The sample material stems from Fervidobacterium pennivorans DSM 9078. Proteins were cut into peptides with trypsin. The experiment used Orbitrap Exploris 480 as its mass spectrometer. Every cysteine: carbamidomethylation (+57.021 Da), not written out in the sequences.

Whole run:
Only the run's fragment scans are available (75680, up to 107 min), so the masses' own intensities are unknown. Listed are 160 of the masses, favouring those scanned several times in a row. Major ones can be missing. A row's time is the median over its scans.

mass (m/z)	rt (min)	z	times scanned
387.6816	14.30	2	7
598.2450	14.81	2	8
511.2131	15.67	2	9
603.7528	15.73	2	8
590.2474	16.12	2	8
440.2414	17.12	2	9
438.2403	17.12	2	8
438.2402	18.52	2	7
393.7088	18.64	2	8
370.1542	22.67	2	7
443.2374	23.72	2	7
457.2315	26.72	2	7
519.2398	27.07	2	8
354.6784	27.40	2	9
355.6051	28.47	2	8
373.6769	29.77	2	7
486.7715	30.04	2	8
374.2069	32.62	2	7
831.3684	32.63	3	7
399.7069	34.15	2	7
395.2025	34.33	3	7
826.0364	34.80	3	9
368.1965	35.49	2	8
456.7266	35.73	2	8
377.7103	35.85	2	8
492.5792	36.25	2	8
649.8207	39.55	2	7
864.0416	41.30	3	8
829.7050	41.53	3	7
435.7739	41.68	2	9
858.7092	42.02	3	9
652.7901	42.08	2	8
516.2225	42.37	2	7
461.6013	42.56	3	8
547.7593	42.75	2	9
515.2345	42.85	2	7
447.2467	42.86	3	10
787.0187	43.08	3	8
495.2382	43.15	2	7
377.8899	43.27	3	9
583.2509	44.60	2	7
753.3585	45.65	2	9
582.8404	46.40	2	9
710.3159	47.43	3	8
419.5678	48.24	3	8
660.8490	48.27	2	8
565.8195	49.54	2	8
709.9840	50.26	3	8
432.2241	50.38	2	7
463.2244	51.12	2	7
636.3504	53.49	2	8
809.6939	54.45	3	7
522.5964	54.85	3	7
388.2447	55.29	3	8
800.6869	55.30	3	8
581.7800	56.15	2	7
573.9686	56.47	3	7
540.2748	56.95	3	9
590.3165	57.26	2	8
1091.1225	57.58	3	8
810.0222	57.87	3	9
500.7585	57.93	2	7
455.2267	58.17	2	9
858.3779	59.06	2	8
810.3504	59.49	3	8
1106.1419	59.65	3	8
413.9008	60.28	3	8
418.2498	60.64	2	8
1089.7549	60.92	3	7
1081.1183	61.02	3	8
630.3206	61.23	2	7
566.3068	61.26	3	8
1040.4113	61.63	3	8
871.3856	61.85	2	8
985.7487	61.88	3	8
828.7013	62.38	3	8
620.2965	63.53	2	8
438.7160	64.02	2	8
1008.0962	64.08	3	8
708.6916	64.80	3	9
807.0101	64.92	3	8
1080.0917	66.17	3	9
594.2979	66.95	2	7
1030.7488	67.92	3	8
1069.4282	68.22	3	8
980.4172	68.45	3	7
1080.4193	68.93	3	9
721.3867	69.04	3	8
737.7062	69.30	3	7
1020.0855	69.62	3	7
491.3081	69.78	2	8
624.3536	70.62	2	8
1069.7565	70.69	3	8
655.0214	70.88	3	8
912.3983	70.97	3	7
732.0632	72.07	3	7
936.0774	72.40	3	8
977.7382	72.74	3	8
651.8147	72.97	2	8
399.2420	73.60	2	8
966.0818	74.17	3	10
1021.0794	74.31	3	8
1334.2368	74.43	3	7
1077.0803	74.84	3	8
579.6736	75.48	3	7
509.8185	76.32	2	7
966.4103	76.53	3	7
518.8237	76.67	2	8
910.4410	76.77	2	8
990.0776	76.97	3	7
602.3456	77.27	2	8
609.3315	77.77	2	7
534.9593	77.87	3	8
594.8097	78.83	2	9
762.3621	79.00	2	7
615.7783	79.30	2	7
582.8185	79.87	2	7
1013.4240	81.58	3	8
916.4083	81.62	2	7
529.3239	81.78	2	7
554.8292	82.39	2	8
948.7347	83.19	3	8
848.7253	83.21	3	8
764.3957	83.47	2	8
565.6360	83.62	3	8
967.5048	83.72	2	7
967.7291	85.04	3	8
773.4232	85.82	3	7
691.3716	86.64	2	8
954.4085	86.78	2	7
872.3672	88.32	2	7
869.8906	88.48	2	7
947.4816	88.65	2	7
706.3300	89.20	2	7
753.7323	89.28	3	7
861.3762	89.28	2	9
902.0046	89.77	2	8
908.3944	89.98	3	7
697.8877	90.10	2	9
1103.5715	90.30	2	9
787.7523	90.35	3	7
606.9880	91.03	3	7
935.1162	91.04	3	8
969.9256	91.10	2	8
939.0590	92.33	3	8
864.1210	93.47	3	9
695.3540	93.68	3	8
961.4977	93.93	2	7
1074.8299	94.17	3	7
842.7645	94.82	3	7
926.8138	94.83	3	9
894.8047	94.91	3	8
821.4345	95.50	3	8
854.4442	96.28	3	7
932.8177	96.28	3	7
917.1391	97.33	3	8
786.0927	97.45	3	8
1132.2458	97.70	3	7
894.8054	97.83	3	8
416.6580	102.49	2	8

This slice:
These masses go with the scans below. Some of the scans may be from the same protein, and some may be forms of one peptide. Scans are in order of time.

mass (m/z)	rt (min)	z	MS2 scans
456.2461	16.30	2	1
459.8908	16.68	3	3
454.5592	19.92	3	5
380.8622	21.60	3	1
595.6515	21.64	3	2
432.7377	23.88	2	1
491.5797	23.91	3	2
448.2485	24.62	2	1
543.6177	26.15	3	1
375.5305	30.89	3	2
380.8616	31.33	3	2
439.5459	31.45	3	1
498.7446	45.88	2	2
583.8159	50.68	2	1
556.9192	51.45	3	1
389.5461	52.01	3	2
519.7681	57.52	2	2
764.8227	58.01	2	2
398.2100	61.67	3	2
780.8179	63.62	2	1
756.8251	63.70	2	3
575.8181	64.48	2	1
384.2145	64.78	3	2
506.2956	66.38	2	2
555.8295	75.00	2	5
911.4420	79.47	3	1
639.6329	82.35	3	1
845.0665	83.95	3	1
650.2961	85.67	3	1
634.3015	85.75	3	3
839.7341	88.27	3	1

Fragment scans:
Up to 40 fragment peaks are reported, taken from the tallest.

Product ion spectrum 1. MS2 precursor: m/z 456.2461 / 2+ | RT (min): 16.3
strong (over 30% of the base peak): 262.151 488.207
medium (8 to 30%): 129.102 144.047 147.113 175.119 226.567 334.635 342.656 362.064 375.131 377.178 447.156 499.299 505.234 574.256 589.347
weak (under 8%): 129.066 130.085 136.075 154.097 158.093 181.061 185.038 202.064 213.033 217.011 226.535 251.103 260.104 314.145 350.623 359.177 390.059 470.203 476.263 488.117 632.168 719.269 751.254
Plausible peptides: {"GAGHIVW(+15.99)R": 0.40}
Protein: D-ornithine 4,5-aminomutase S subunit (Ferpe_1993, H9UEU8), if the peptide is right
Fragment annotation: 175.119 is y1+ | 476.263 is y3+ | 589.347 is y4+ | 129.066 is b2+ | 158.093 is a3+

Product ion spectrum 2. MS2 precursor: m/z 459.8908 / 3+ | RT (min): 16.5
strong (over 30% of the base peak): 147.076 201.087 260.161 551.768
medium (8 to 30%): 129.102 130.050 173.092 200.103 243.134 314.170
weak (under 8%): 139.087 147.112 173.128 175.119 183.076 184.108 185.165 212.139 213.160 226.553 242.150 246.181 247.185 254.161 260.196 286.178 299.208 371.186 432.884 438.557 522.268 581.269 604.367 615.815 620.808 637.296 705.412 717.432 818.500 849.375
Plausible peptides: {"M(+15.99)KPRPDDFAER": 0.90}
Protein: D-ornithine 4,5-aminomutase S subunit (Ferpe_1993, H9UEU8)
Fragment annotation: 175.119 is y1+ | 522.268 is y4+ | 637.296 is y5+ | 849.375 is y7+ | 551.768 is y9++ | 615.815 is y10++ | 371.186 is b6++ | 212.139 is b2-CH4SO+ | 438.557 is parent-CH4SO+++

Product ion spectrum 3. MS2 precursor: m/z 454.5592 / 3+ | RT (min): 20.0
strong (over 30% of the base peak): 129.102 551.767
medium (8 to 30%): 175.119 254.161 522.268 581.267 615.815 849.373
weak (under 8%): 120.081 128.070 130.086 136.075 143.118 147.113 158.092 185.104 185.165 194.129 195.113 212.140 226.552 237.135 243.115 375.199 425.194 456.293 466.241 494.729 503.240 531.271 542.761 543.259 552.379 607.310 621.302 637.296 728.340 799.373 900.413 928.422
Relative to scan 2, the neutral mass is about 15.99 Da lighter. Recurring here: scan 2's y1+, y4+, y5+, y7+, y9++ and y10++.
Plausible peptides: {"MKPRPDDFAER": 0.99}
Protein: D-ornithine 4,5-aminomutase S subunit (Ferpe_1993, H9UEU8)
Fragment annotation: 175.119 is y1+ | 375.199 is y3+ | 522.268 is y4+ | 637.296 is y5+ | 849.373 is y7+ | 425.194 is y7++ | 503.240 is y8++ | 551.767 is y9++ | 615.815 is y10++ | 158.092 is y1-NH3+ | 494.729 is y8-NH3++ | 542.761 is y9-H2O++ | 543.259 is y9-NH3++ | 243.115 is b2-NH3+ | 254.161 is internal-PR | 466.241 is internal-PRPD | 581.267 is internal-PRPDD | 728.340 is internal-PRPDDF | 120.081 is immonium F

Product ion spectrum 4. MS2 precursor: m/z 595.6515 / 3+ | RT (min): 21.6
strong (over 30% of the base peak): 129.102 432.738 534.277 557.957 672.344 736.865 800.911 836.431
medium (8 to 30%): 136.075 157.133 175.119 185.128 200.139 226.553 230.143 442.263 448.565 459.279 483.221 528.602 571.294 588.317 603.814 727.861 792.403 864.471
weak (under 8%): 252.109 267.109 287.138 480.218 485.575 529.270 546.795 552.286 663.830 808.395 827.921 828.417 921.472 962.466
Plausible peptides: {"IAKEHNIDYIEAGRR": 0.99}
Protein: D-ornithine 4,5-aminomutase S subunit (Ferpe_1993, H9UEU8)
Fragment annotation: 175.119 is y1+ | 459.279 is y4+ | 230.143 is y4++ | 588.317 is y5+ | 864.471 is y7+ | 432.738 is y7++ | 546.795 is y9++ | 603.814 is y10++ | 672.344 is y11++ | 736.865 is y12++ | 800.911 is y13++ | 534.277 is y13+++ | 836.431 is y14++ | 557.957 is y14+++ | 185.128 is b2+ | 442.263 is b4+ | 921.472 is b8+ | 727.861 is b13++ | 571.294 is y5-NH3+ | 962.466 is y8-NH3+ | 792.403 is y13-NH3++ | 827.921 is y14-NH3++ | 157.133 is a2+ | 200.139 is internal-AK | 252.109 is internal-HN | 267.109 is internal-EH | 480.218 is internal-HNID | 136.075 is immonium Y | 828.417 is y14-NH3++ iso1

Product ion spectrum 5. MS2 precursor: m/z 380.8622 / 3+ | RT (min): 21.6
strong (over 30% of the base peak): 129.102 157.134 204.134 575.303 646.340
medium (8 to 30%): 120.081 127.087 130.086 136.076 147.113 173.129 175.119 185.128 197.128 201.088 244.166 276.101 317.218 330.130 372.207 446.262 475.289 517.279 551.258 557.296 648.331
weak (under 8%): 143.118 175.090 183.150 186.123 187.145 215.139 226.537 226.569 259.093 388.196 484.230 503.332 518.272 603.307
Plausible peptides: {"M(+15.99)GFNSLEAKK": 0.60}
Protein: D-ornithine 4,5-aminomutase S subunit (Ferpe_1993, H9UEU8), if the peptide is right
Fragment annotation: 147.113 is y1+ | 475.289 is y4+ | 129.102 is y1-H2O+ | 130.086 is y1-NH3+ | 120.081 is immonium F

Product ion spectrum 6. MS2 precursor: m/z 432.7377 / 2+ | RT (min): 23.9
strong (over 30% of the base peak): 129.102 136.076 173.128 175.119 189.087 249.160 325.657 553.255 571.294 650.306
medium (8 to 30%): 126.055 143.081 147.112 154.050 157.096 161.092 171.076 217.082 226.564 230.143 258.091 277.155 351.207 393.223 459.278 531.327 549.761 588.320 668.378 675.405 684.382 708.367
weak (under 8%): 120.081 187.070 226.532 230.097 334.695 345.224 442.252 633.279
Compared with scan 4, the neutral mass is about 920.47 Da lighter. Shared peaks include that scan's y1+, y4+, y4++ and y5+.
Plausible peptides: {"YIEAGRR": 0.95}
Protein: D-ornithine 4,5-aminomutase S subunit (Ferpe_1993, H9UEU8)
Fragment annotation: 175.119 is y1+ | 459.278 is y4+ | 230.143 is y4++ | 588.320 is y5+ | 351.207 is y6++ | 277.155 is b2+ | 442.252 is y4-NH3+ | 571.294 is y5-NH3+ | 684.382 is y6-NH3+ | 249.160 is a2+ | 136.076 is immonium Y

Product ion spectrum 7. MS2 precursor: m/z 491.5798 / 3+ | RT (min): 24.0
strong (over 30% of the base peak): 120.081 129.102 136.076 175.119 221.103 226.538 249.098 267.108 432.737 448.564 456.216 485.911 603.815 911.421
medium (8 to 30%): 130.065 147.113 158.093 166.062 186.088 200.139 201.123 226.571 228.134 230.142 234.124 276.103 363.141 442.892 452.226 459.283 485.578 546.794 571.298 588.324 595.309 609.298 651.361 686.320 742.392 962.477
Against scan 4, this peptide measures about 312.22 Da lighter. Recurring here: that scan's y1+, y4+, y4++, y5+, y7++, y9++ and y10++.
Plausible peptides: {"EHNIDYIEAGRR": 0.99}
Protein: D-ornithine 4,5-aminomutase S subunit (Ferpe_1993, H9UEU8)
Fragment annotation: 175.119 is y1+ | 459.283 is y4+ | 230.142 is y4++ | 588.324 is y5+ | 432.737 is y7++ | 546.794 is y9++ | 603.815 is y10++ | 448.564 is y11+++ | 267.108 is b2+ | 158.093 is y1-NH3+ | 571.298 is y5-NH3+ | 962.477 is y8-NH3+ | 595.309 is y10-NH3++ | 249.098 is b2-H2O+ | 363.141 is b3-H2O+ | 485.578 is parent-H2O+++ | 485.911 is parent-NH3+++ | 200.139 is internal-NI-CO | 228.134 is internal-NI | 136.076 is immonium Y

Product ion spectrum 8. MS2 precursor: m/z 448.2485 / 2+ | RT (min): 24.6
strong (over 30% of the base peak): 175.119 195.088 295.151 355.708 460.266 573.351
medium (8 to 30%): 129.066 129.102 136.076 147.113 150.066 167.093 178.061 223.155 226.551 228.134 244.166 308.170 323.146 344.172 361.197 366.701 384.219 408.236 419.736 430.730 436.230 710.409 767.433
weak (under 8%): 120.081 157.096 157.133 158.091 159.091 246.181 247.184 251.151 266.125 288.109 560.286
Plausible peptides: {"GAGHIVWR": 0.99}
Protein: D-ornithine 4,5-aminomutase S subunit (Ferpe_1993, H9UEU8)
Fragment annotation: 175.119 is y1+ | 361.197 is y2+ | 460.266 is y3+ | 573.351 is y4+ | 710.409 is y5+ | 355.708 is y5++ | 767.433 is y6+ | 384.219 is y6++ | 419.736 is y7++ | 129.066 is b2+ | 323.146 is b4+ | 436.230 is b5+ | 344.172 is y2-NH3+ | 158.091 is a3+ | 295.151 is a4+ | 408.236 is a5+ | 167.093 is internal-GH-CO | 195.088 is internal-GH | 223.155 is internal-HI-CO | 251.151 is internal-HI | 266.125 is internal-AGH | 308.170 is internal-GHI | 159.091 is immonium W

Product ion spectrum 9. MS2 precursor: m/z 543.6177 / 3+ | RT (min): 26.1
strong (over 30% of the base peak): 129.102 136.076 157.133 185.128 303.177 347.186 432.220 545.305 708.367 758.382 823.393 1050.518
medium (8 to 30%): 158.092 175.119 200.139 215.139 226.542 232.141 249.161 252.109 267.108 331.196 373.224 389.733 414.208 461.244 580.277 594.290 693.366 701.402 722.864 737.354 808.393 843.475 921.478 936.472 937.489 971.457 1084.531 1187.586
Compared with scan 4, this peptide measures about 156.10 Da lighter. Shared peaks include that scan's b2+, b8+ and y1+. Shifted by that mass, divided by the ion's charge: that scan's y4+ to 303.177 (y3+ here), y5+ to 432.220 (y4+ here), y7+ to 708.367 (y6+ here), y11++ to 594.290 (y10++ here), y13++ to 722.864 (y12++ here).
Plausible peptides: {"IAKEHNIDYIEAGR": 0.99}
Protein: D-ornithine 4,5-aminomutase S subunit (Ferpe_1993, H9UEU8)
Fragment annotation: 175.119 is y1+ | 232.141 is y2+ | 303.177 is y3+ | 432.220 is y4+ | 545.305 is y5+ | 708.367 is y6+ | 823.393 is y7+ | 936.472 is y8+ | 1050.518 is y9+ | 1187.586 is y10+ | 594.290 is y10++ | 722.864 is y12++ | 758.382 is y13++ | 185.128 is b2+ | 693.366 is b6+ | 347.186 is b6++ | 921.478 is b8+ | 461.244 is b8++ | 1084.531 is b9+ | 158.092 is y1-NH3+ | 414.208 is y4-H2O+ | 157.133 is a2+ | 200.139 is internal-AK | 252.109 is internal-HN | 267.108 is internal-EH | 136.076 is immonium Y

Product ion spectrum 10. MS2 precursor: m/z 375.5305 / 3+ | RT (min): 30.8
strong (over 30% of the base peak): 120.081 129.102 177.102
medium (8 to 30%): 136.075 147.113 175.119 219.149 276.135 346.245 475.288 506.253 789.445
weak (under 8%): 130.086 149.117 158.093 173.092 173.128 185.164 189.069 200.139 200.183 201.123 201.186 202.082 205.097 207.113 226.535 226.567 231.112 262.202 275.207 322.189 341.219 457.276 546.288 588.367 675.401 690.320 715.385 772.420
Plausible peptides: {"MGFNSLEAKK": 0.99}
Protein: D-ornithine 4,5-aminomutase S subunit (Ferpe_1993, H9UEU8)
Fragment annotation: 147.113 is y1+ | 275.207 is y2+ | 346.245 is y3+ | 475.288 is y4+ | 588.367 is y5+ | 675.401 is y6+ | 789.445 is y7+ | 189.069 is b2+ | 129.102 is y1-H2O+ | 130.086 is y1-NH3+ | 457.276 is y4-H2O+ | 772.420 is y7-NH3+ | 173.128 is internal-SL-CO | 177.102 is internal-GF-CO | 200.139 is internal-AK | 201.123 is internal-SL | 202.082 is internal-NS | 205.097 is internal-GF | 120.081 is immonium F

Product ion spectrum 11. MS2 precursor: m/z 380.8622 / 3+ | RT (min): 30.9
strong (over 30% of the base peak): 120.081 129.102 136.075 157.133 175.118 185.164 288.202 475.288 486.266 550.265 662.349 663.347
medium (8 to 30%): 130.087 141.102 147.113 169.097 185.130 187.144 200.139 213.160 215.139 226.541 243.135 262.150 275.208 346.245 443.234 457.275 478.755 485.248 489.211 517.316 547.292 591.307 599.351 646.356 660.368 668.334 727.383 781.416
Against scan 10, the neutral mass is about 16.00 Da heavier. Recurring here: scan 10's y1+, y2+, y3+ and y4+.
Plausible peptides: {"M(+15.99)GFNSLEAKK": 0.90}
Protein: D-ornithine 4,5-aminomutase S subunit (Ferpe_1993, H9UEU8)
Fragment annotation: 147.113 is y1+ | 275.208 is y2+ | 346.245 is y3+ | 475.288 is y4+ | 129.102 is y1-H2O+ | 130.087 is y1-NH3+ | 457.275 is y4-H2O+ | 489.211 is b5-CH4SO+ | 120.081 is immonium F

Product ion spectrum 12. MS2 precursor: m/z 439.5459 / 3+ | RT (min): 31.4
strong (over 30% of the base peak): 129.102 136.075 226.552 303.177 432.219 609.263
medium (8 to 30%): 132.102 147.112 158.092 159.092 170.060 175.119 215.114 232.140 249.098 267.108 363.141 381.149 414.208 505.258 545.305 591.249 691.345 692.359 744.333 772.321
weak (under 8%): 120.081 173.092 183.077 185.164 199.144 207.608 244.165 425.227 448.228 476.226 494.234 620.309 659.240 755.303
Against scan 7, the neutral mass is about 156.10 Da lighter. The peaks in common include that scan's b2+ and y1+. Shifted by that mass: that scan's y4+ to 303.177 (y3+ here), y5+ to 432.219 (y4+ here).
Plausible peptides: {"EHNIDYIEAGR": 0.99}
Protein: D-ornithine 4,5-aminomutase S subunit (Ferpe_1993, H9UEU8)
Fragment annotation: 175.119 is y1+ | 232.140 is y2+ | 303.177 is y3+ | 432.219 is y4+ | 545.305 is y5+ | 267.108 is b2+ | 381.149 is b3+ | 494.234 is b4+ | 609.263 is b5+ | 772.321 is b6+ | 158.092 is y1-NH3+ | 215.114 is y2-NH3+ | 414.208 is y4-H2O+ | 207.608 is y4-H2O++ | 691.345 is y6-NH3+ | 249.098 is b2-H2O+ | 363.141 is b3-H2O+ | 476.226 is b4-H2O+ | 591.249 is b5-H2O+ | 755.303 is b6-NH3+ | 744.333 is a6+ | 136.075 is immonium Y

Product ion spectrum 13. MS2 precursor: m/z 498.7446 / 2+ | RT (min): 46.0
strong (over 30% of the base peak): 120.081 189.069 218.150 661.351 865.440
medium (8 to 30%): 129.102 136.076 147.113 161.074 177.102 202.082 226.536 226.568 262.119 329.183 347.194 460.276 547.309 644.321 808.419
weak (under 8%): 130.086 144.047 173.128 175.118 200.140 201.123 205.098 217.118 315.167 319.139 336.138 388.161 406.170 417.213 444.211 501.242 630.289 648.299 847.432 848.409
Compared with scan 10, this peptide measures about 128.10 Da lighter. The peaks in common include that scan's b2+ and y1+. Moved by the same mass: that scan's y3+ to 218.150 (y2+ here), y4+ to 347.194 (y3+ here), y5+ to 460.276 (y4+ here), y6+ to 547.309 (y5+ here), y7+ to 661.351 (y6+ here).
Plausible peptides: {"MGFNSLEAK": 0.99}
Protein: D-ornithine 4,5-aminomutase S subunit (Ferpe_1993, H9UEU8)
Fragment annotation: 147.113 is y1+ | 218.150 is y2+ | 347.194 is y3+ | 460.276 is y4+ | 547.309 is y5+ | 661.351 is y6+ | 808.419 is y7+ | 865.440 is y8+ | 189.069 is b2+ | 336.138 is b3+ | 129.102 is y1-H2O+ | 130.086 is y1-NH3+ | 200.140 is y2-H2O+ | 201.123 is y2-NH3+ | 329.183 is y3-H2O+ | 644.321 is y6-NH3+ | 847.432 is y8-H2O+ | 848.409 is y8-NH3+ | 161.074 is a2+ | 177.102 is internal-GF-CO | 202.082 is internal-NS | 205.098 is internal-GF | 262.119 is internal-FN | 315.167 is internal-NSL | 319.139 is internal-GFN | 406.170 is internal-GFNS | 444.211 is internal-NSLE | 120.081 is immonium F

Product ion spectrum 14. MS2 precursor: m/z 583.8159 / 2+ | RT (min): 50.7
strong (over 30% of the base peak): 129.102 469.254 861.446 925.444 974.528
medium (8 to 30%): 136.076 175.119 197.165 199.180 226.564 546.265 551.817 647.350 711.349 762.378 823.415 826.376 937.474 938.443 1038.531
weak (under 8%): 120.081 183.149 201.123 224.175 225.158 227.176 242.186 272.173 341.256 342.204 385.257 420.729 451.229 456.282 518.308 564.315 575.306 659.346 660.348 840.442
Plausible peptides: {"KLVDM(+15.99)IFER": 0.99}
Protein: D-ornithine 4,5-aminomutase S subunit (Ferpe_1993, H9UEU8)
Fragment annotation: 175.119 is y1+ | 451.229 is y3+ | 564.315 is y4+ | 711.349 is y5+ | 826.376 is y6+ | 925.444 is y7+ | 1038.531 is y8+ | 242.186 is b2+ | 341.256 is b3+ | 456.282 is b4+ | 647.350 is y5-CH4SO+ | 762.378 is y6-CH4SO+ | 861.446 is y7-CH4SO+ | 974.528 is y8-CH4SO+ | 224.175 is b2-H2O+ | 225.158 is b2-NH3+ | 551.817 is parent-CH4SO++ | 575.306 is parent-NH3++ | 120.081 is immonium F

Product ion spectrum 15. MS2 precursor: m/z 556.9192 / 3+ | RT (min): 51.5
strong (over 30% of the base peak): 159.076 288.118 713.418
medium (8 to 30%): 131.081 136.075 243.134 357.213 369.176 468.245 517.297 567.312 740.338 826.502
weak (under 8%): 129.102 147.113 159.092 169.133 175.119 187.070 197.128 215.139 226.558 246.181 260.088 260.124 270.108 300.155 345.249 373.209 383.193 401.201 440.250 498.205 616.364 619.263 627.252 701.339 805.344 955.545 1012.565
Plausible peptides: {"RMINGEYWDDVDR": 0.90}
Protein: D-ornithine 4,5-aminomutase S subunit (Ferpe_1993, H9UEU8)
Fragment annotation: 175.119 is y1+ | 619.263 is y5+ | 805.344 is y6+ | 701.339 is b6+ | 136.075 is immonium Y | 159.092 is immonium W
Another precursor seems to contribute: TGELPVGDVVK (2+, m/z 557.31): 147.113 is y1+ | 159.076 is b2+ | 246.181 is y2+ | 288.118 is b3+ | 345.249 is y3+ | 401.201 is b4+ | 517.297 is y5+ | 616.364 is y6+ | 713.418 is y7+ | 826.502 is y8+ | 955.545 is y9+ | 1012.565 is y10+

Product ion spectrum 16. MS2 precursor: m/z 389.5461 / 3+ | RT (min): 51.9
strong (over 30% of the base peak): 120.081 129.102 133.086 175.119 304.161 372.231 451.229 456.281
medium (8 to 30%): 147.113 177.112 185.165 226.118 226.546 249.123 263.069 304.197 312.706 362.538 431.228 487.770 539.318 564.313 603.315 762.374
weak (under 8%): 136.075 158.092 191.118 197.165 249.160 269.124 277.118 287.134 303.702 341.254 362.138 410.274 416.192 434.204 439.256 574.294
The same neutral mass as scan 14, at another charge. Recurring here: that scan's b3+, b4+, y1+, y3+ and y4+.
Plausible peptides: {"KLVDM(+15.99)IFER": 0.99}
Protein: D-ornithine 4,5-aminomutase S subunit (Ferpe_1993, H9UEU8)
Fragment annotation: 175.119 is y1+ | 304.161 is y2+ | 451.229 is y3+ | 226.118 is y3++ | 564.313 is y4+ | 341.254 is b3+ | 456.281 is b4+ | 603.315 is b5+ | 158.092 is y1-NH3+ | 287.134 is y2-NH3+ | 434.204 is y3-NH3+ | 762.374 is y6-CH4SO+ | 439.256 is b4-NH3+ | 539.318 is b5-CH4SO+ | 249.123 is internal-FE-CO | 263.069 is internal-DM(+15.99) | 277.118 is internal-FE | 362.138 is internal-VDM(+15.99) | 120.081 is immonium F

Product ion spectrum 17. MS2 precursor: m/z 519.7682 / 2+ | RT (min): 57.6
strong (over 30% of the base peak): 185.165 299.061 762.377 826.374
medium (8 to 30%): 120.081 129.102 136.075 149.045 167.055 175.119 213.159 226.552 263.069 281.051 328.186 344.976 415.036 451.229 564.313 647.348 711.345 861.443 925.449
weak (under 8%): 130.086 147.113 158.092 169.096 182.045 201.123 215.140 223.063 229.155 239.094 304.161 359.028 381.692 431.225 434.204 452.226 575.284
Compared with scan 16, this peptide measures about 128.09 Da lighter. The peaks in common include that scan's y1+, y2+, y3+ and y4+. Shifted by that mass: that scan's b3+ to 213.159 (b2+ here), b4+ to 328.186 (b3+ here).
Plausible peptides: {"LVDM(+15.99)IFER": 0.99}
Protein: D-ornithine 4,5-aminomutase S subunit (Ferpe_1993, H9UEU8)
Fragment annotation: 175.119 is y1+ | 304.161 is y2+ | 451.229 is y3+ | 564.313 is y4+ | 711.345 is y5+ | 826.374 is y6+ | 925.449 is y7+ | 213.159 is b2+ | 328.186 is b3+ | 158.092 is y1-NH3+ | 434.204 is y3-NH3+ | 647.348 is y5-CH4SO+ | 762.377 is y6-CH4SO+ | 861.443 is y7-CH4SO+ | 185.165 is a2+ | 263.069 is internal-DM(+15.99) | 120.081 is immonium F

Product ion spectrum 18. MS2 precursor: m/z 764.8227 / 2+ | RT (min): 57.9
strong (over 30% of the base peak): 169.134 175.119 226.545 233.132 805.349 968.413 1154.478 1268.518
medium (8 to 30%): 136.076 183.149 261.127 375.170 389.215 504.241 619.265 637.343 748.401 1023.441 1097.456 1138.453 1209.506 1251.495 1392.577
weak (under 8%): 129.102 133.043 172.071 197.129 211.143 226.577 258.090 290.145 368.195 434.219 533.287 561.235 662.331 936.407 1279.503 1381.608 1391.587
Against scan 15, this peptide measures about 140.10 Da lighter. The peaks in common include that scan's y1+, y5+ and y6+. Moved by the same mass: that scan's b6+ to 561.235 (b5+ here).
Plausible peptides: {"M(+15.99)INGEYWDDVDR": 0.99}
Protein: D-ornithine 4,5-aminomutase S subunit (Ferpe_1993, H9UEU8)
Fragment annotation: 175.119 is y1+ | 290.145 is y2+ | 389.215 is y3+ | 504.241 is y4+ | 619.265 is y5+ | 805.349 is y6+ | 968.413 is y7+ | 1097.456 is y8+ | 1154.478 is y9+ | 1268.518 is y10+ | 1381.608 is y11+ | 261.127 is b2+ | 375.170 is b3+ | 561.235 is b5+ | 1251.495 is y10-NH3+ | 197.129 is b2-CH4SO+ | 368.195 is b4-CH4SO+ | 233.132 is a2+ | 172.071 is internal-NG | 136.076 is immonium Y

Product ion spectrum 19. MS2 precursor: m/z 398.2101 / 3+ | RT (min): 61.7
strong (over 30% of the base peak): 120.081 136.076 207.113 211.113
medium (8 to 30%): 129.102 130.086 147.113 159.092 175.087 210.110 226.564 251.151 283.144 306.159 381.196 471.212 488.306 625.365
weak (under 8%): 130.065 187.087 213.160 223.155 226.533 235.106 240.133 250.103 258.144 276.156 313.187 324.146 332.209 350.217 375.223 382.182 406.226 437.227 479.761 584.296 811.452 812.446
Plausible peptides: {"AYFWHLVEK": 0.99}
Protein: D-ornithine 4,5-aminomutase S subunit (Ferpe_1993, H9UEU8)
Fragment annotation: 147.113 is y1+ | 276.156 is y2+ | 375.223 is y3+ | 488.306 is y4+ | 625.365 is y5+ | 313.187 is y5++ | 811.452 is y6+ | 406.226 is y6++ | 479.761 is y7++ | 235.106 is b2+ | 382.182 is b3+ | 129.102 is y1-H2O+ | 130.086 is y1-NH3+ | 258.144 is y2-H2O+ | 207.113 is a2+ | 213.160 is internal-LV | 223.155 is internal-HL-CO | 251.151 is internal-HL | 324.146 is internal-WH | 350.217 is internal-HLV | 437.227 is internal-WHL | 471.212 is internal-FWH | 584.296 is internal-FWHL | 120.081 is immonium F | 136.076 is immonium Y | 159.092 is immonium W

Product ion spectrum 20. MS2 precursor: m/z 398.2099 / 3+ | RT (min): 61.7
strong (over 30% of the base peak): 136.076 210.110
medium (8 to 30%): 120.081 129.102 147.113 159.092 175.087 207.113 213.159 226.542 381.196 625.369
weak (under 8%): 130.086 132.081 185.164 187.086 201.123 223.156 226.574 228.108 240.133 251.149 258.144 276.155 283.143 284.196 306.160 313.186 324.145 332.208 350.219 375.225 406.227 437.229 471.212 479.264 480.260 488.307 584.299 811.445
Same precursor as scan 19 and at about the same time. Shared peaks include that scan's y1+, y2+, y3+, y4+, y5+, y5++, y6+ and y6++.
Plausible peptides: {"AYFWHLVEK": 0.99}
Protein: D-ornithine 4,5-aminomutase S subunit (Ferpe_1993, H9UEU8)
Fragment annotation: 147.113 is y1+ | 276.155 is y2+ | 375.225 is y3+ | 488.307 is y4+ | 625.369 is y5+ | 313.186 is y5++ | 811.445 is y6+ | 406.227 is y6++ | 129.102 is y1-H2O+ | 130.086 is y1-NH3+ | 258.144 is y2-H2O+ | 207.113 is a2+ | 185.164 is internal-LV-CO | 213.159 is internal-LV | 223.156 is internal-HL-CO | 251.149 is internal-HL | 324.145 is internal-WH | 350.219 is internal-HLV | 437.229 is internal-WHL | 471.212 is internal-FWH | 479.264 is internal-HLVE | 584.299 is internal-FWHL | 120.081 is immonium F | 136.076 is immonium Y | 159.092 is immonium W

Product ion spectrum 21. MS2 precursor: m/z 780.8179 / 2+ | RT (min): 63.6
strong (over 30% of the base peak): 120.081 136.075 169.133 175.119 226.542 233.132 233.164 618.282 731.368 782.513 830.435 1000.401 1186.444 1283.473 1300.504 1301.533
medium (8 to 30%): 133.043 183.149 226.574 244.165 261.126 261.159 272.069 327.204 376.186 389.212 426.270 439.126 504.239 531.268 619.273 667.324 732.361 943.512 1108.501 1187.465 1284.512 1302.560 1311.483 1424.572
Against scan 18, the neutral mass is about 31.99 Da heavier. Shared peaks include scan 18's b2+, y1+, y3+, y4+ and y5+. Moved by the same mass: that scan's y7+ to 1000.401, y9+ to 1186.444, y10+ to 1300.504.
Plausible peptides: {"M(+15.99)INGEYW(+31.99)DDVDR": 0.85}
Protein: D-ornithine 4,5-aminomutase S subunit (Ferpe_1993, H9UEU8)
Fragment annotation: 175.119 is y1+ | 389.212 is y3+ | 504.239 is y4+ | 619.273 is y5+ | 1000.401 is y7+ | 1186.444 is y9+ | 1300.504 is y10+ | 261.126 is b2+ | 1283.473 is y10-NH3+ | 233.132 is a2+ | 136.075 is immonium Y

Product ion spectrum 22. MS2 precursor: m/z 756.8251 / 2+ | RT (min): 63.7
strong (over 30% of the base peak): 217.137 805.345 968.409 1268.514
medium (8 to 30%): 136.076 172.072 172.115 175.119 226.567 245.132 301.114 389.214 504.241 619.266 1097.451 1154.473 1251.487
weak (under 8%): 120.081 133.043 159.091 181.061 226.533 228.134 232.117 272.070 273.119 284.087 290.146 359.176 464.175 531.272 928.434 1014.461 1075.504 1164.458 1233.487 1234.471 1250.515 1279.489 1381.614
Relative to scan 18, the neutral mass is about 16.00 Da lighter. Recurring here: scan 18's y3+, y4+, y5+, y6+, y7+, y8+, y9+ and y10+. Moved by the same mass: scan 18's b2+ to 245.132, b3+ to 359.176.
Plausible peptides: {"MINGEYWDDVDR": 0.99}
Protein: D-ornithine 4,5-aminomutase S subunit (Ferpe_1993, H9UEU8)
Fragment annotation: 175.119 is y1+ | 290.146 is y2+ | 389.214 is y3+ | 504.241 is y4+ | 619.266 is y5+ | 805.345 is y6+ | 968.409 is y7+ | 1097.451 is y8+ | 1154.473 is y9+ | 1268.514 is y10+ | 245.132 is b2+ | 359.176 is b3+ | 273.119 is y2-NH3+ | 1250.515 is y10-H2O+ | 1251.487 is y10-NH3+ | 217.137 is a2+ | 172.072 is internal-NG | 228.134 is internal-IN | 301.114 is internal-NGE | 464.175 is internal-NGEY | 136.076 is immonium Y | 159.091 is immonium W

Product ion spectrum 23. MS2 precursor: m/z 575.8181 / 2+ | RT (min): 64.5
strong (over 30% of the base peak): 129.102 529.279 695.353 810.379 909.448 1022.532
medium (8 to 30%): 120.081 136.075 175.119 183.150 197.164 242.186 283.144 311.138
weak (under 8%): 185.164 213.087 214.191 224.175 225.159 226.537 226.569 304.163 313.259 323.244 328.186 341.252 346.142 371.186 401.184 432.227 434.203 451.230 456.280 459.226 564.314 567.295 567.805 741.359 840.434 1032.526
Against scan 16, the neutral mass is about 15.99 Da lighter. The peaks in common include scan 16's b3+, b4+, y1+, y2+, y3+ and y4+.
Plausible peptides: {"KLVDMIFER": 0.99}
Protein: D-ornithine 4,5-aminomutase S subunit (Ferpe_1993, H9UEU8)
Fragment annotation: 175.119 is y1+ | 304.163 is y2+ | 451.230 is y3+ | 564.314 is y4+ | 695.353 is y5+ | 810.379 is y6+ | 909.448 is y7+ | 1022.532 is y8+ | 242.186 is b2+ | 341.252 is b3+ | 456.280 is b4+ | 434.203 is y3-NH3+ | 224.175 is b2-H2O+ | 225.159 is b2-NH3+ | 323.244 is b3-H2O+ | 214.191 is a2+ | 313.259 is a3+ | 328.186 is internal-LVD | 346.142 is internal-VDM | 459.226 is internal-LVDM | 120.081 is immonium F

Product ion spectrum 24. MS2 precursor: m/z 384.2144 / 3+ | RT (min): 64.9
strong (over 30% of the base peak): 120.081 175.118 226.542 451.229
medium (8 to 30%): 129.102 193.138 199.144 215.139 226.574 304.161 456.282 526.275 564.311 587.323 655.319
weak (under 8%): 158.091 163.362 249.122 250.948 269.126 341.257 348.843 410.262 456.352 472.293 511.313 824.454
The same neutral mass as scan 23, at another charge and at about the same time. Shared peaks include that scan's b3+, b4+, y1+, y2+, y3+ and y4+.
Plausible peptides: {"KLVDMIFER": 0.99}
Protein: D-ornithine 4,5-aminomutase S subunit (Ferpe_1993, H9UEU8)
Fragment annotation: 175.118 is y1+ | 304.161 is y2+ | 451.229 is y3+ | 564.311 is y4+ | 341.257 is b3+ | 456.282 is b4+ | 587.323 is b5+ | 158.091 is y1-NH3+ | 120.081 is immonium F

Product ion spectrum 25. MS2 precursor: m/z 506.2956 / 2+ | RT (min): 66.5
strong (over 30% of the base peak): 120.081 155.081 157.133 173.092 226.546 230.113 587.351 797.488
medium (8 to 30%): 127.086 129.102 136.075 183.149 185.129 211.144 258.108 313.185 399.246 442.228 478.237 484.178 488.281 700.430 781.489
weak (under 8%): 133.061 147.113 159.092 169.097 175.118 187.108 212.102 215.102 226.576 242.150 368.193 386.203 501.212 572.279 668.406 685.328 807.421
Plausible peptides: {"VDPLVELAR": 0.99}
Protein: D-ornithine 4,5-aminomutase S subunit (Ferpe_1993, H9UEU8)
Fragment annotation: 175.118 is y1+ | 488.281 is y4+ | 587.351 is y5+ | 700.430 is y6+ | 797.488 is y7+ | 399.246 is y7++ | 215.102 is b2+ | 187.108 is a2+

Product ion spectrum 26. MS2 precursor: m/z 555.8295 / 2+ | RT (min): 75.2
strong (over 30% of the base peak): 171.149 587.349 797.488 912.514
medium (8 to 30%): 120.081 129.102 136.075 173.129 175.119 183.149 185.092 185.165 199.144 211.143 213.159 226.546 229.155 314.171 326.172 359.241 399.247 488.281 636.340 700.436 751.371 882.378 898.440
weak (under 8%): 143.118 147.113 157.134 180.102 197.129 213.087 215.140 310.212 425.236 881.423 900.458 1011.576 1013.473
Relative to scan 25, the neutral mass is about 99.07 Da heavier. Recurring here: that scan's y1+, y4+, y5+, y6+, y7+ and y7++. Shifted by that mass: that scan's b2+ to 314.171 (b3+ here).
Plausible peptides: {"VVDPLVELAR": 0.99}
Protein: D-ornithine 4,5-aminomutase S subunit (Ferpe_1993, H9UEU8)
Fragment annotation: 175.119 is y1+ | 359.241 is y3+ | 488.281 is y4+ | 587.349 is y5+ | 700.436 is y6+ | 797.488 is y7+ | 399.247 is y7++ | 912.514 is y8+ | 1011.576 is y9+ | 199.144 is b2+ | 314.171 is b3+ | 171.149 is a2+ | 183.149 is internal-PL-CO | 185.092 is internal-DP-CO | 185.165 is internal-LV-CO | 211.143 is internal-PL | 213.087 is internal-DP | 213.159 is internal-LV | 310.212 is internal-PLV | 326.172 is internal-DPL | 425.236 is internal-VDPL

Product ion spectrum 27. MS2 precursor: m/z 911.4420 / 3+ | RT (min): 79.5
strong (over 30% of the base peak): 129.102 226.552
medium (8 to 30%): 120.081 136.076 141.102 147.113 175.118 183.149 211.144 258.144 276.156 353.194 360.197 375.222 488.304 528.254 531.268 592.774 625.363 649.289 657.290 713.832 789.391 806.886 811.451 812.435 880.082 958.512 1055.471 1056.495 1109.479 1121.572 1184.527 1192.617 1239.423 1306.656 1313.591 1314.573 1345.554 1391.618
Against scan 19, the neutral mass is about 1539.70 Da heavier. The peaks in common include scan 19's y1+, y2+, y3+, y4+, y5+ and y6+.
Plausible peptides: {"SKHLQNMTDEELNAYFWHLVEK": 0.99}
Protein: D-ornithine 4,5-aminomutase S subunit (Ferpe_1993, H9UEU8)
Fragment annotation: 147.113 is y1+ | 276.156 is y2+ | 375.222 is y3+ | 488.304 is y4+ | 625.363 is y5+ | 811.451 is y6+ | 958.512 is y7+ | 1121.572 is y8+ | 1192.617 is y9+ | 1306.656 is y10+ | 353.194 is b3+ | 528.254 is b9++ | 1184.527 is b10+ | 592.774 is b10++ | 1313.591 is b11+ | 657.290 is b11++ | 713.832 is b12++ | 129.102 is y1-H2O+ | 258.144 is y2-H2O+ | 120.081 is immonium F | 136.076 is immonium Y

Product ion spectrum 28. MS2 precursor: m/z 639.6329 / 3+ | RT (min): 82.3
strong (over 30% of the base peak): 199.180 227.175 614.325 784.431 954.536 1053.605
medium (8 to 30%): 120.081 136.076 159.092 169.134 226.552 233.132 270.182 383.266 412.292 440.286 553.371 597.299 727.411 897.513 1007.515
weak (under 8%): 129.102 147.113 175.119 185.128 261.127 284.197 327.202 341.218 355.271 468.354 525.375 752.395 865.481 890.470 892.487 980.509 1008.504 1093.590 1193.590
Against scan 18, this peptide measures about 388.25 Da heavier. The peaks in common include that scan's b2+. Shifted by that mass: that scan's y4+ to 892.487 (y7+ here), y5+ to 1007.515 (y8+ here), y6+ to 1193.590 (y9+ here).
Plausible peptides: {"M(+15.99)INGEYWDDVDRIFK": 0.90}
Protein: D-ornithine 4,5-aminomutase S subunit (Ferpe_1993, H9UEU8)
Fragment annotation: 147.113 is y1+ | 892.487 is y7+ | 1007.515 is y8+ | 1193.590 is y9+ | 597.299 is y9++ | 261.127 is b2+ | 129.102 is y1-H2O+ | 233.132 is a2+ | 120.081 is immonium F | 136.076 is immonium Y | 159.092 is immonium W
Another precursor seems to contribute: LIVGLGIPGVGER (2+, m/z 640.39): 175.119 is y1+ | 227.175 is b2+ | 383.266 is b4+ | 553.371 is b6+ | 614.325 is y6+ | 727.411 is y7+ | 784.431 is y8+ | 897.513 is y9+ | 954.536 is y10+ | 1053.605 is y11+

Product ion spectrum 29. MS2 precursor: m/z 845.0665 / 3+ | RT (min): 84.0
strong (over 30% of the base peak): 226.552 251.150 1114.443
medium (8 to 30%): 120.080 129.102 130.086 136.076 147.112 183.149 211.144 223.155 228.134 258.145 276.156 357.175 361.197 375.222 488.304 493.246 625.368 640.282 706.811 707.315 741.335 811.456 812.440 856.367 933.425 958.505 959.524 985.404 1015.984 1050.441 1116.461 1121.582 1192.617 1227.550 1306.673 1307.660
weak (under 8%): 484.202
Compared with scan 27, the neutral mass is about 199.13 Da lighter. The peaks in common include that scan's y3+, y4+, y5+, y6+, y7+, y8+, y9+ and y10+. Shifted by that mass: scan 27's b10+ to 985.404 (b8+ here), b11+ to 1114.443 (b9+ here).
Plausible peptides: {"HLQNM(+15.99)TDEELNAYFWHLVEK": 0.99}
Protein: D-ornithine 4,5-aminomutase S subunit (Ferpe_1993, H9UEU8)
Fragment annotation: 147.112 is y1+ | 276.156 is y2+ | 375.222 is y3+ | 488.304 is y4+ | 625.368 is y5+ | 811.456 is y6+ | 958.505 is y7+ | 1121.582 is y8+ | 1192.617 is y9+ | 1306.673 is y10+ | 251.150 is b2+ | 493.246 is b4+ | 640.282 is b5+ | 741.335 is b6+ | 856.367 is b7+ | 985.404 is b8+ | 1114.443 is b9+ | 1227.550 is b10+ | 706.811 is b12++ | 129.102 is y1-H2O+ | 130.086 is y1-NH3+ | 258.145 is y2-H2O+ | 361.197 is b3-H2O+ | 484.202 is b8-H2O++ | 223.155 is a2+ | 228.134 is internal-LN | 357.175 is internal-ELN | 120.080 is immonium F | 136.076 is immonium Y | 707.315 is b12++ iso1

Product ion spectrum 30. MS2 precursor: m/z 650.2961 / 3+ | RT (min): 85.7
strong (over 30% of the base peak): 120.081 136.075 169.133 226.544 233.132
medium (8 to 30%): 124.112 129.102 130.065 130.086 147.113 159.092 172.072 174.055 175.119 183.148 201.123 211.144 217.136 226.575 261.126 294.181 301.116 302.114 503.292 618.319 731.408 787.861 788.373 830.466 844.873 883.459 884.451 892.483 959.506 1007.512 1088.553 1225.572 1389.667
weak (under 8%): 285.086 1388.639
Compared with scan 28, this peptide measures about 31.99 Da heavier. Shared peaks include that scan's b2+, y1+, y7+ and y8+. Shifted by that mass: that scan's y9+ to 1225.572.
Plausible peptides: {"M(+15.99)INGEYW(+31.99)DDVDRIFK": 0.90}
Protein: D-ornithine 4,5-aminomutase S subunit (Ferpe_1993, H9UEU8)
Fragment annotation: 147.113 is y1+ | 294.181 is y2+ | 892.483 is y7+ | 1007.512 is y8+ | 1225.572 is y9+ | 1388.639 is y10+ | 787.861 is y12++ | 844.873 is y13++ | 261.126 is b2+ | 129.102 is y1-H2O+ | 130.086 is y1-NH3+ | 233.132 is a2+ | 301.116 is internal-NGE | 120.081 is immonium F | 136.075 is immonium Y | 159.092 is immonium W

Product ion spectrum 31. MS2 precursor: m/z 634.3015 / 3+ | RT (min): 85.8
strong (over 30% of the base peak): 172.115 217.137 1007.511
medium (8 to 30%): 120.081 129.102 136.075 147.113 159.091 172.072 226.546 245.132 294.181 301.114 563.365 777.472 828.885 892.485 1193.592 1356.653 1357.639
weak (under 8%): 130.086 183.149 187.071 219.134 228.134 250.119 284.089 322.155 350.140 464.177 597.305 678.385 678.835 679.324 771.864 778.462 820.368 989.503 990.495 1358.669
Against scan 28, this peptide measures about 15.99 Da lighter. Recurring here: that scan's y1+, y7+, y8+, y9+ and y9++. Moved by the same mass: scan 28's b2+ to 245.132.
Plausible peptides: {"MINGEYWDDVDRIFK": 0.99}
Protein: D-ornithine 4,5-aminomutase S subunit (Ferpe_1993, H9UEU8)
Fragment annotation: 147.113 is y1+ | 294.181 is y2+ | 563.365 is y4+ | 678.385 is y5+ | 777.472 is y6+ | 892.485 is y7+ | 1007.511 is y8+ | 1193.592 is y9+ | 597.305 is y9++ | 1356.653 is y10+ | 678.835 is y10++ | 771.864 is y12++ | 828.885 is y13++ | 245.132 is b2+ | 129.102 is y1-H2O+ | 130.086 is y1-NH3+ | 989.503 is y8-H2O+ | 990.495 is y8-NH3+ | 820.368 is y13-NH3++ | 217.137 is a2+ | 172.072 is internal-NG | 187.071 is internal-GE | 228.134 is internal-IN | 301.114 is internal-NGE | 464.177 is internal-NGEY | 120.081 is immonium F | 136.075 is immonium Y | 159.091 is immonium W

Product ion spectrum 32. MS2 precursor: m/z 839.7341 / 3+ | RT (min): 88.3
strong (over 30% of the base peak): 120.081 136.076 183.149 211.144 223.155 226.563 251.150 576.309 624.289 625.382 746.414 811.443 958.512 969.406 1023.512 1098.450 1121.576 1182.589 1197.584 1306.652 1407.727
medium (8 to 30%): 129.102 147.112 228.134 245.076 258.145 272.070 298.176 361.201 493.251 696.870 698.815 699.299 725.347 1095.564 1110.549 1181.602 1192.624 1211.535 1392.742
Compared with scan 29, the neutral mass is about 16.00 Da lighter. Shared peaks include scan 29's b2+, b4+, y1+, y6+, y7+, y8+, y9+ and y10+. Moved by the same mass, divided by the ion's charge: scan 29's b5+ to 624.289, b8+ to 969.406, b9+ to 1098.450, b10+ to 1211.535, b12++ to 698.815.
Plausible peptides: {"HLQNMTDEELNAYFWHLVEK": 0.99}
Protein: D-ornithine 4,5-aminomutase S subunit (Ferpe_1993, H9UEU8)
Fragment annotation: 147.112 is y1+ | 811.443 is y6+ | 958.512 is y7+ | 1121.576 is y8+ | 1192.624 is y9+ | 1306.652 is y10+ | 251.150 is b2+ | 493.251 is b4+ | 624.289 is b5+ | 969.406 is b8+ | 1098.450 is b9+ | 1211.535 is b10+ | 698.815 is b12++ | 129.102 is y1-H2O+ | 258.145 is y2-H2O+ | 361.201 is b3-H2O+ | 223.155 is a2+ | 228.134 is internal-LN | 245.076 is internal-DE | 120.081 is immonium F | 136.076 is immonium Y

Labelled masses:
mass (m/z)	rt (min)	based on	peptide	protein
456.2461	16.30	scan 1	GAGHIVW(+15.99)R (only a guess)	D-ornithine 4,5-aminomutase S subunit (H9UEU8), if the peptide is right
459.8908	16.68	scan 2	M(+15.99)KPRPDDFAER	D-ornithine 4,5-aminomutase S subunit (H9UEU8)
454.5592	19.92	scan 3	MKPRPDDFAER	D-ornithine 4,5-aminomutase S subunit (H9UEU8)
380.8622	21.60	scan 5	M(+15.99)GFNSLEAKK (uncertain)	D-ornithine 4,5-aminomutase S subunit (H9UEU8), if the peptide is right
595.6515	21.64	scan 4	IAKEHNIDYIEAGRR	D-ornithine 4,5-aminomutase S subunit (H9UEU8)
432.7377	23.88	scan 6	YIEAGRR	D-ornithine 4,5-aminomutase S subunit (H9UEU8)
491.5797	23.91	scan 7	EHNIDYIEAGRR	D-ornithine 4,5-aminomutase S subunit (H9UEU8)
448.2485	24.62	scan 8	GAGHIVWR	D-ornithine 4,5-aminomutase S subunit (H9UEU8)
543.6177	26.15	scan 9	IAKEHNIDYIEAGR	D-ornithine 4,5-aminomutase S subunit (H9UEU8)
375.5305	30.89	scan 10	MGFNSLEAKK	D-ornithine 4,5-aminomutase S subunit (H9UEU8)
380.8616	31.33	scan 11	M(+15.99)GFNSLEAKK	D-ornithine 4,5-aminomutase S subunit (H9UEU8)
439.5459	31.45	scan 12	EHNIDYIEAGR	D-ornithine 4,5-aminomutase S subunit (H9UEU8)
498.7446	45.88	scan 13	MGFNSLEAK	D-ornithine 4,5-aminomutase S subunit (H9UEU8)
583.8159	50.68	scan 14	KLVDM(+15.99)IFER	D-ornithine 4,5-aminomutase S subunit (H9UEU8)
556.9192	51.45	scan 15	RMINGEYWDDVDR	D-ornithine 4,5-aminomutase S subunit (H9UEU8)
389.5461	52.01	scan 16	KLVDM(+15.99)IFER	D-ornithine 4,5-aminomutase S subunit (H9UEU8)
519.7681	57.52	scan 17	LVDM(+15.99)IFER	D-ornithine 4,5-aminomutase S subunit (H9UEU8)
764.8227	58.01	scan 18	M(+15.99)INGEYWDDVDR	D-ornithine 4,5-aminomutase S subunit (H9UEU8)
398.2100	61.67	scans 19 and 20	AYFWHLVEK	D-ornithine 4,5-aminomutase S subunit (H9UEU8)
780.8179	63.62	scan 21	M(+15.99)INGEYW(+31.99)DDVDR	D-ornithine 4,5-aminomutase S subunit (H9UEU8)
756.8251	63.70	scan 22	MINGEYWDDVDR	D-ornithine 4,5-aminomutase S subunit (H9UEU8)
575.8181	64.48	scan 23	KLVDMIFER	D-ornithine 4,5-aminomutase S subunit (H9UEU8)
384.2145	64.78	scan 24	KLVDMIFER	D-ornithine 4,5-aminomutase S subunit (H9UEU8)
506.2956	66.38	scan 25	VDPLVELAR	D-ornithine 4,5-aminomutase S subunit (H9UEU8)
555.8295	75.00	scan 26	VVDPLVELAR	D-ornithine 4,5-aminomutase S subunit (H9UEU8)
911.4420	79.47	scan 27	SKHLQNMTDEELNAYFWHLVEK	D-ornithine 4,5-aminomutase S subunit (H9UEU8)
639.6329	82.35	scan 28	M(+15.99)INGEYWDDVDRIFK	D-ornithine 4,5-aminomutase S subunit (H9UEU8)
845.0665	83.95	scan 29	HLQNM(+15.99)TDEELNAYFWHLVEK	D-ornithine 4,5-aminomutase S subunit (H9UEU8)
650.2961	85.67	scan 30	M(+15.99)INGEYW(+31.99)DDVDRIFK	D-ornithine 4,5-aminomutase S subunit (H9UEU8)
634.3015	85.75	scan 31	MINGEYWDDVDRIFK	D-ornithine 4,5-aminomutase S subunit (H9UEU8)
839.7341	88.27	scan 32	HLQNMTDEELNAYFWHLVEK	D-ornithine 4,5-aminomutase S subunit (H9UEU8)

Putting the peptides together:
- Scans 2, 3, 4, 6, 7, 8, 9, 10, 11, 12, 13, 14, 15, 16, 17, 18, 19, 20, 21, 22, 23, 24, 25, 26, 27, 28, 29, 30, 31 and 32: 19 peptides of D-ornithine 4,5-aminomutase S subunit (Ferpe_1993, H9UEU8). These scans cover residues 1-43, 58-75 and 81-118 of its 124 residues. Scans 1 and 5 may belong here too.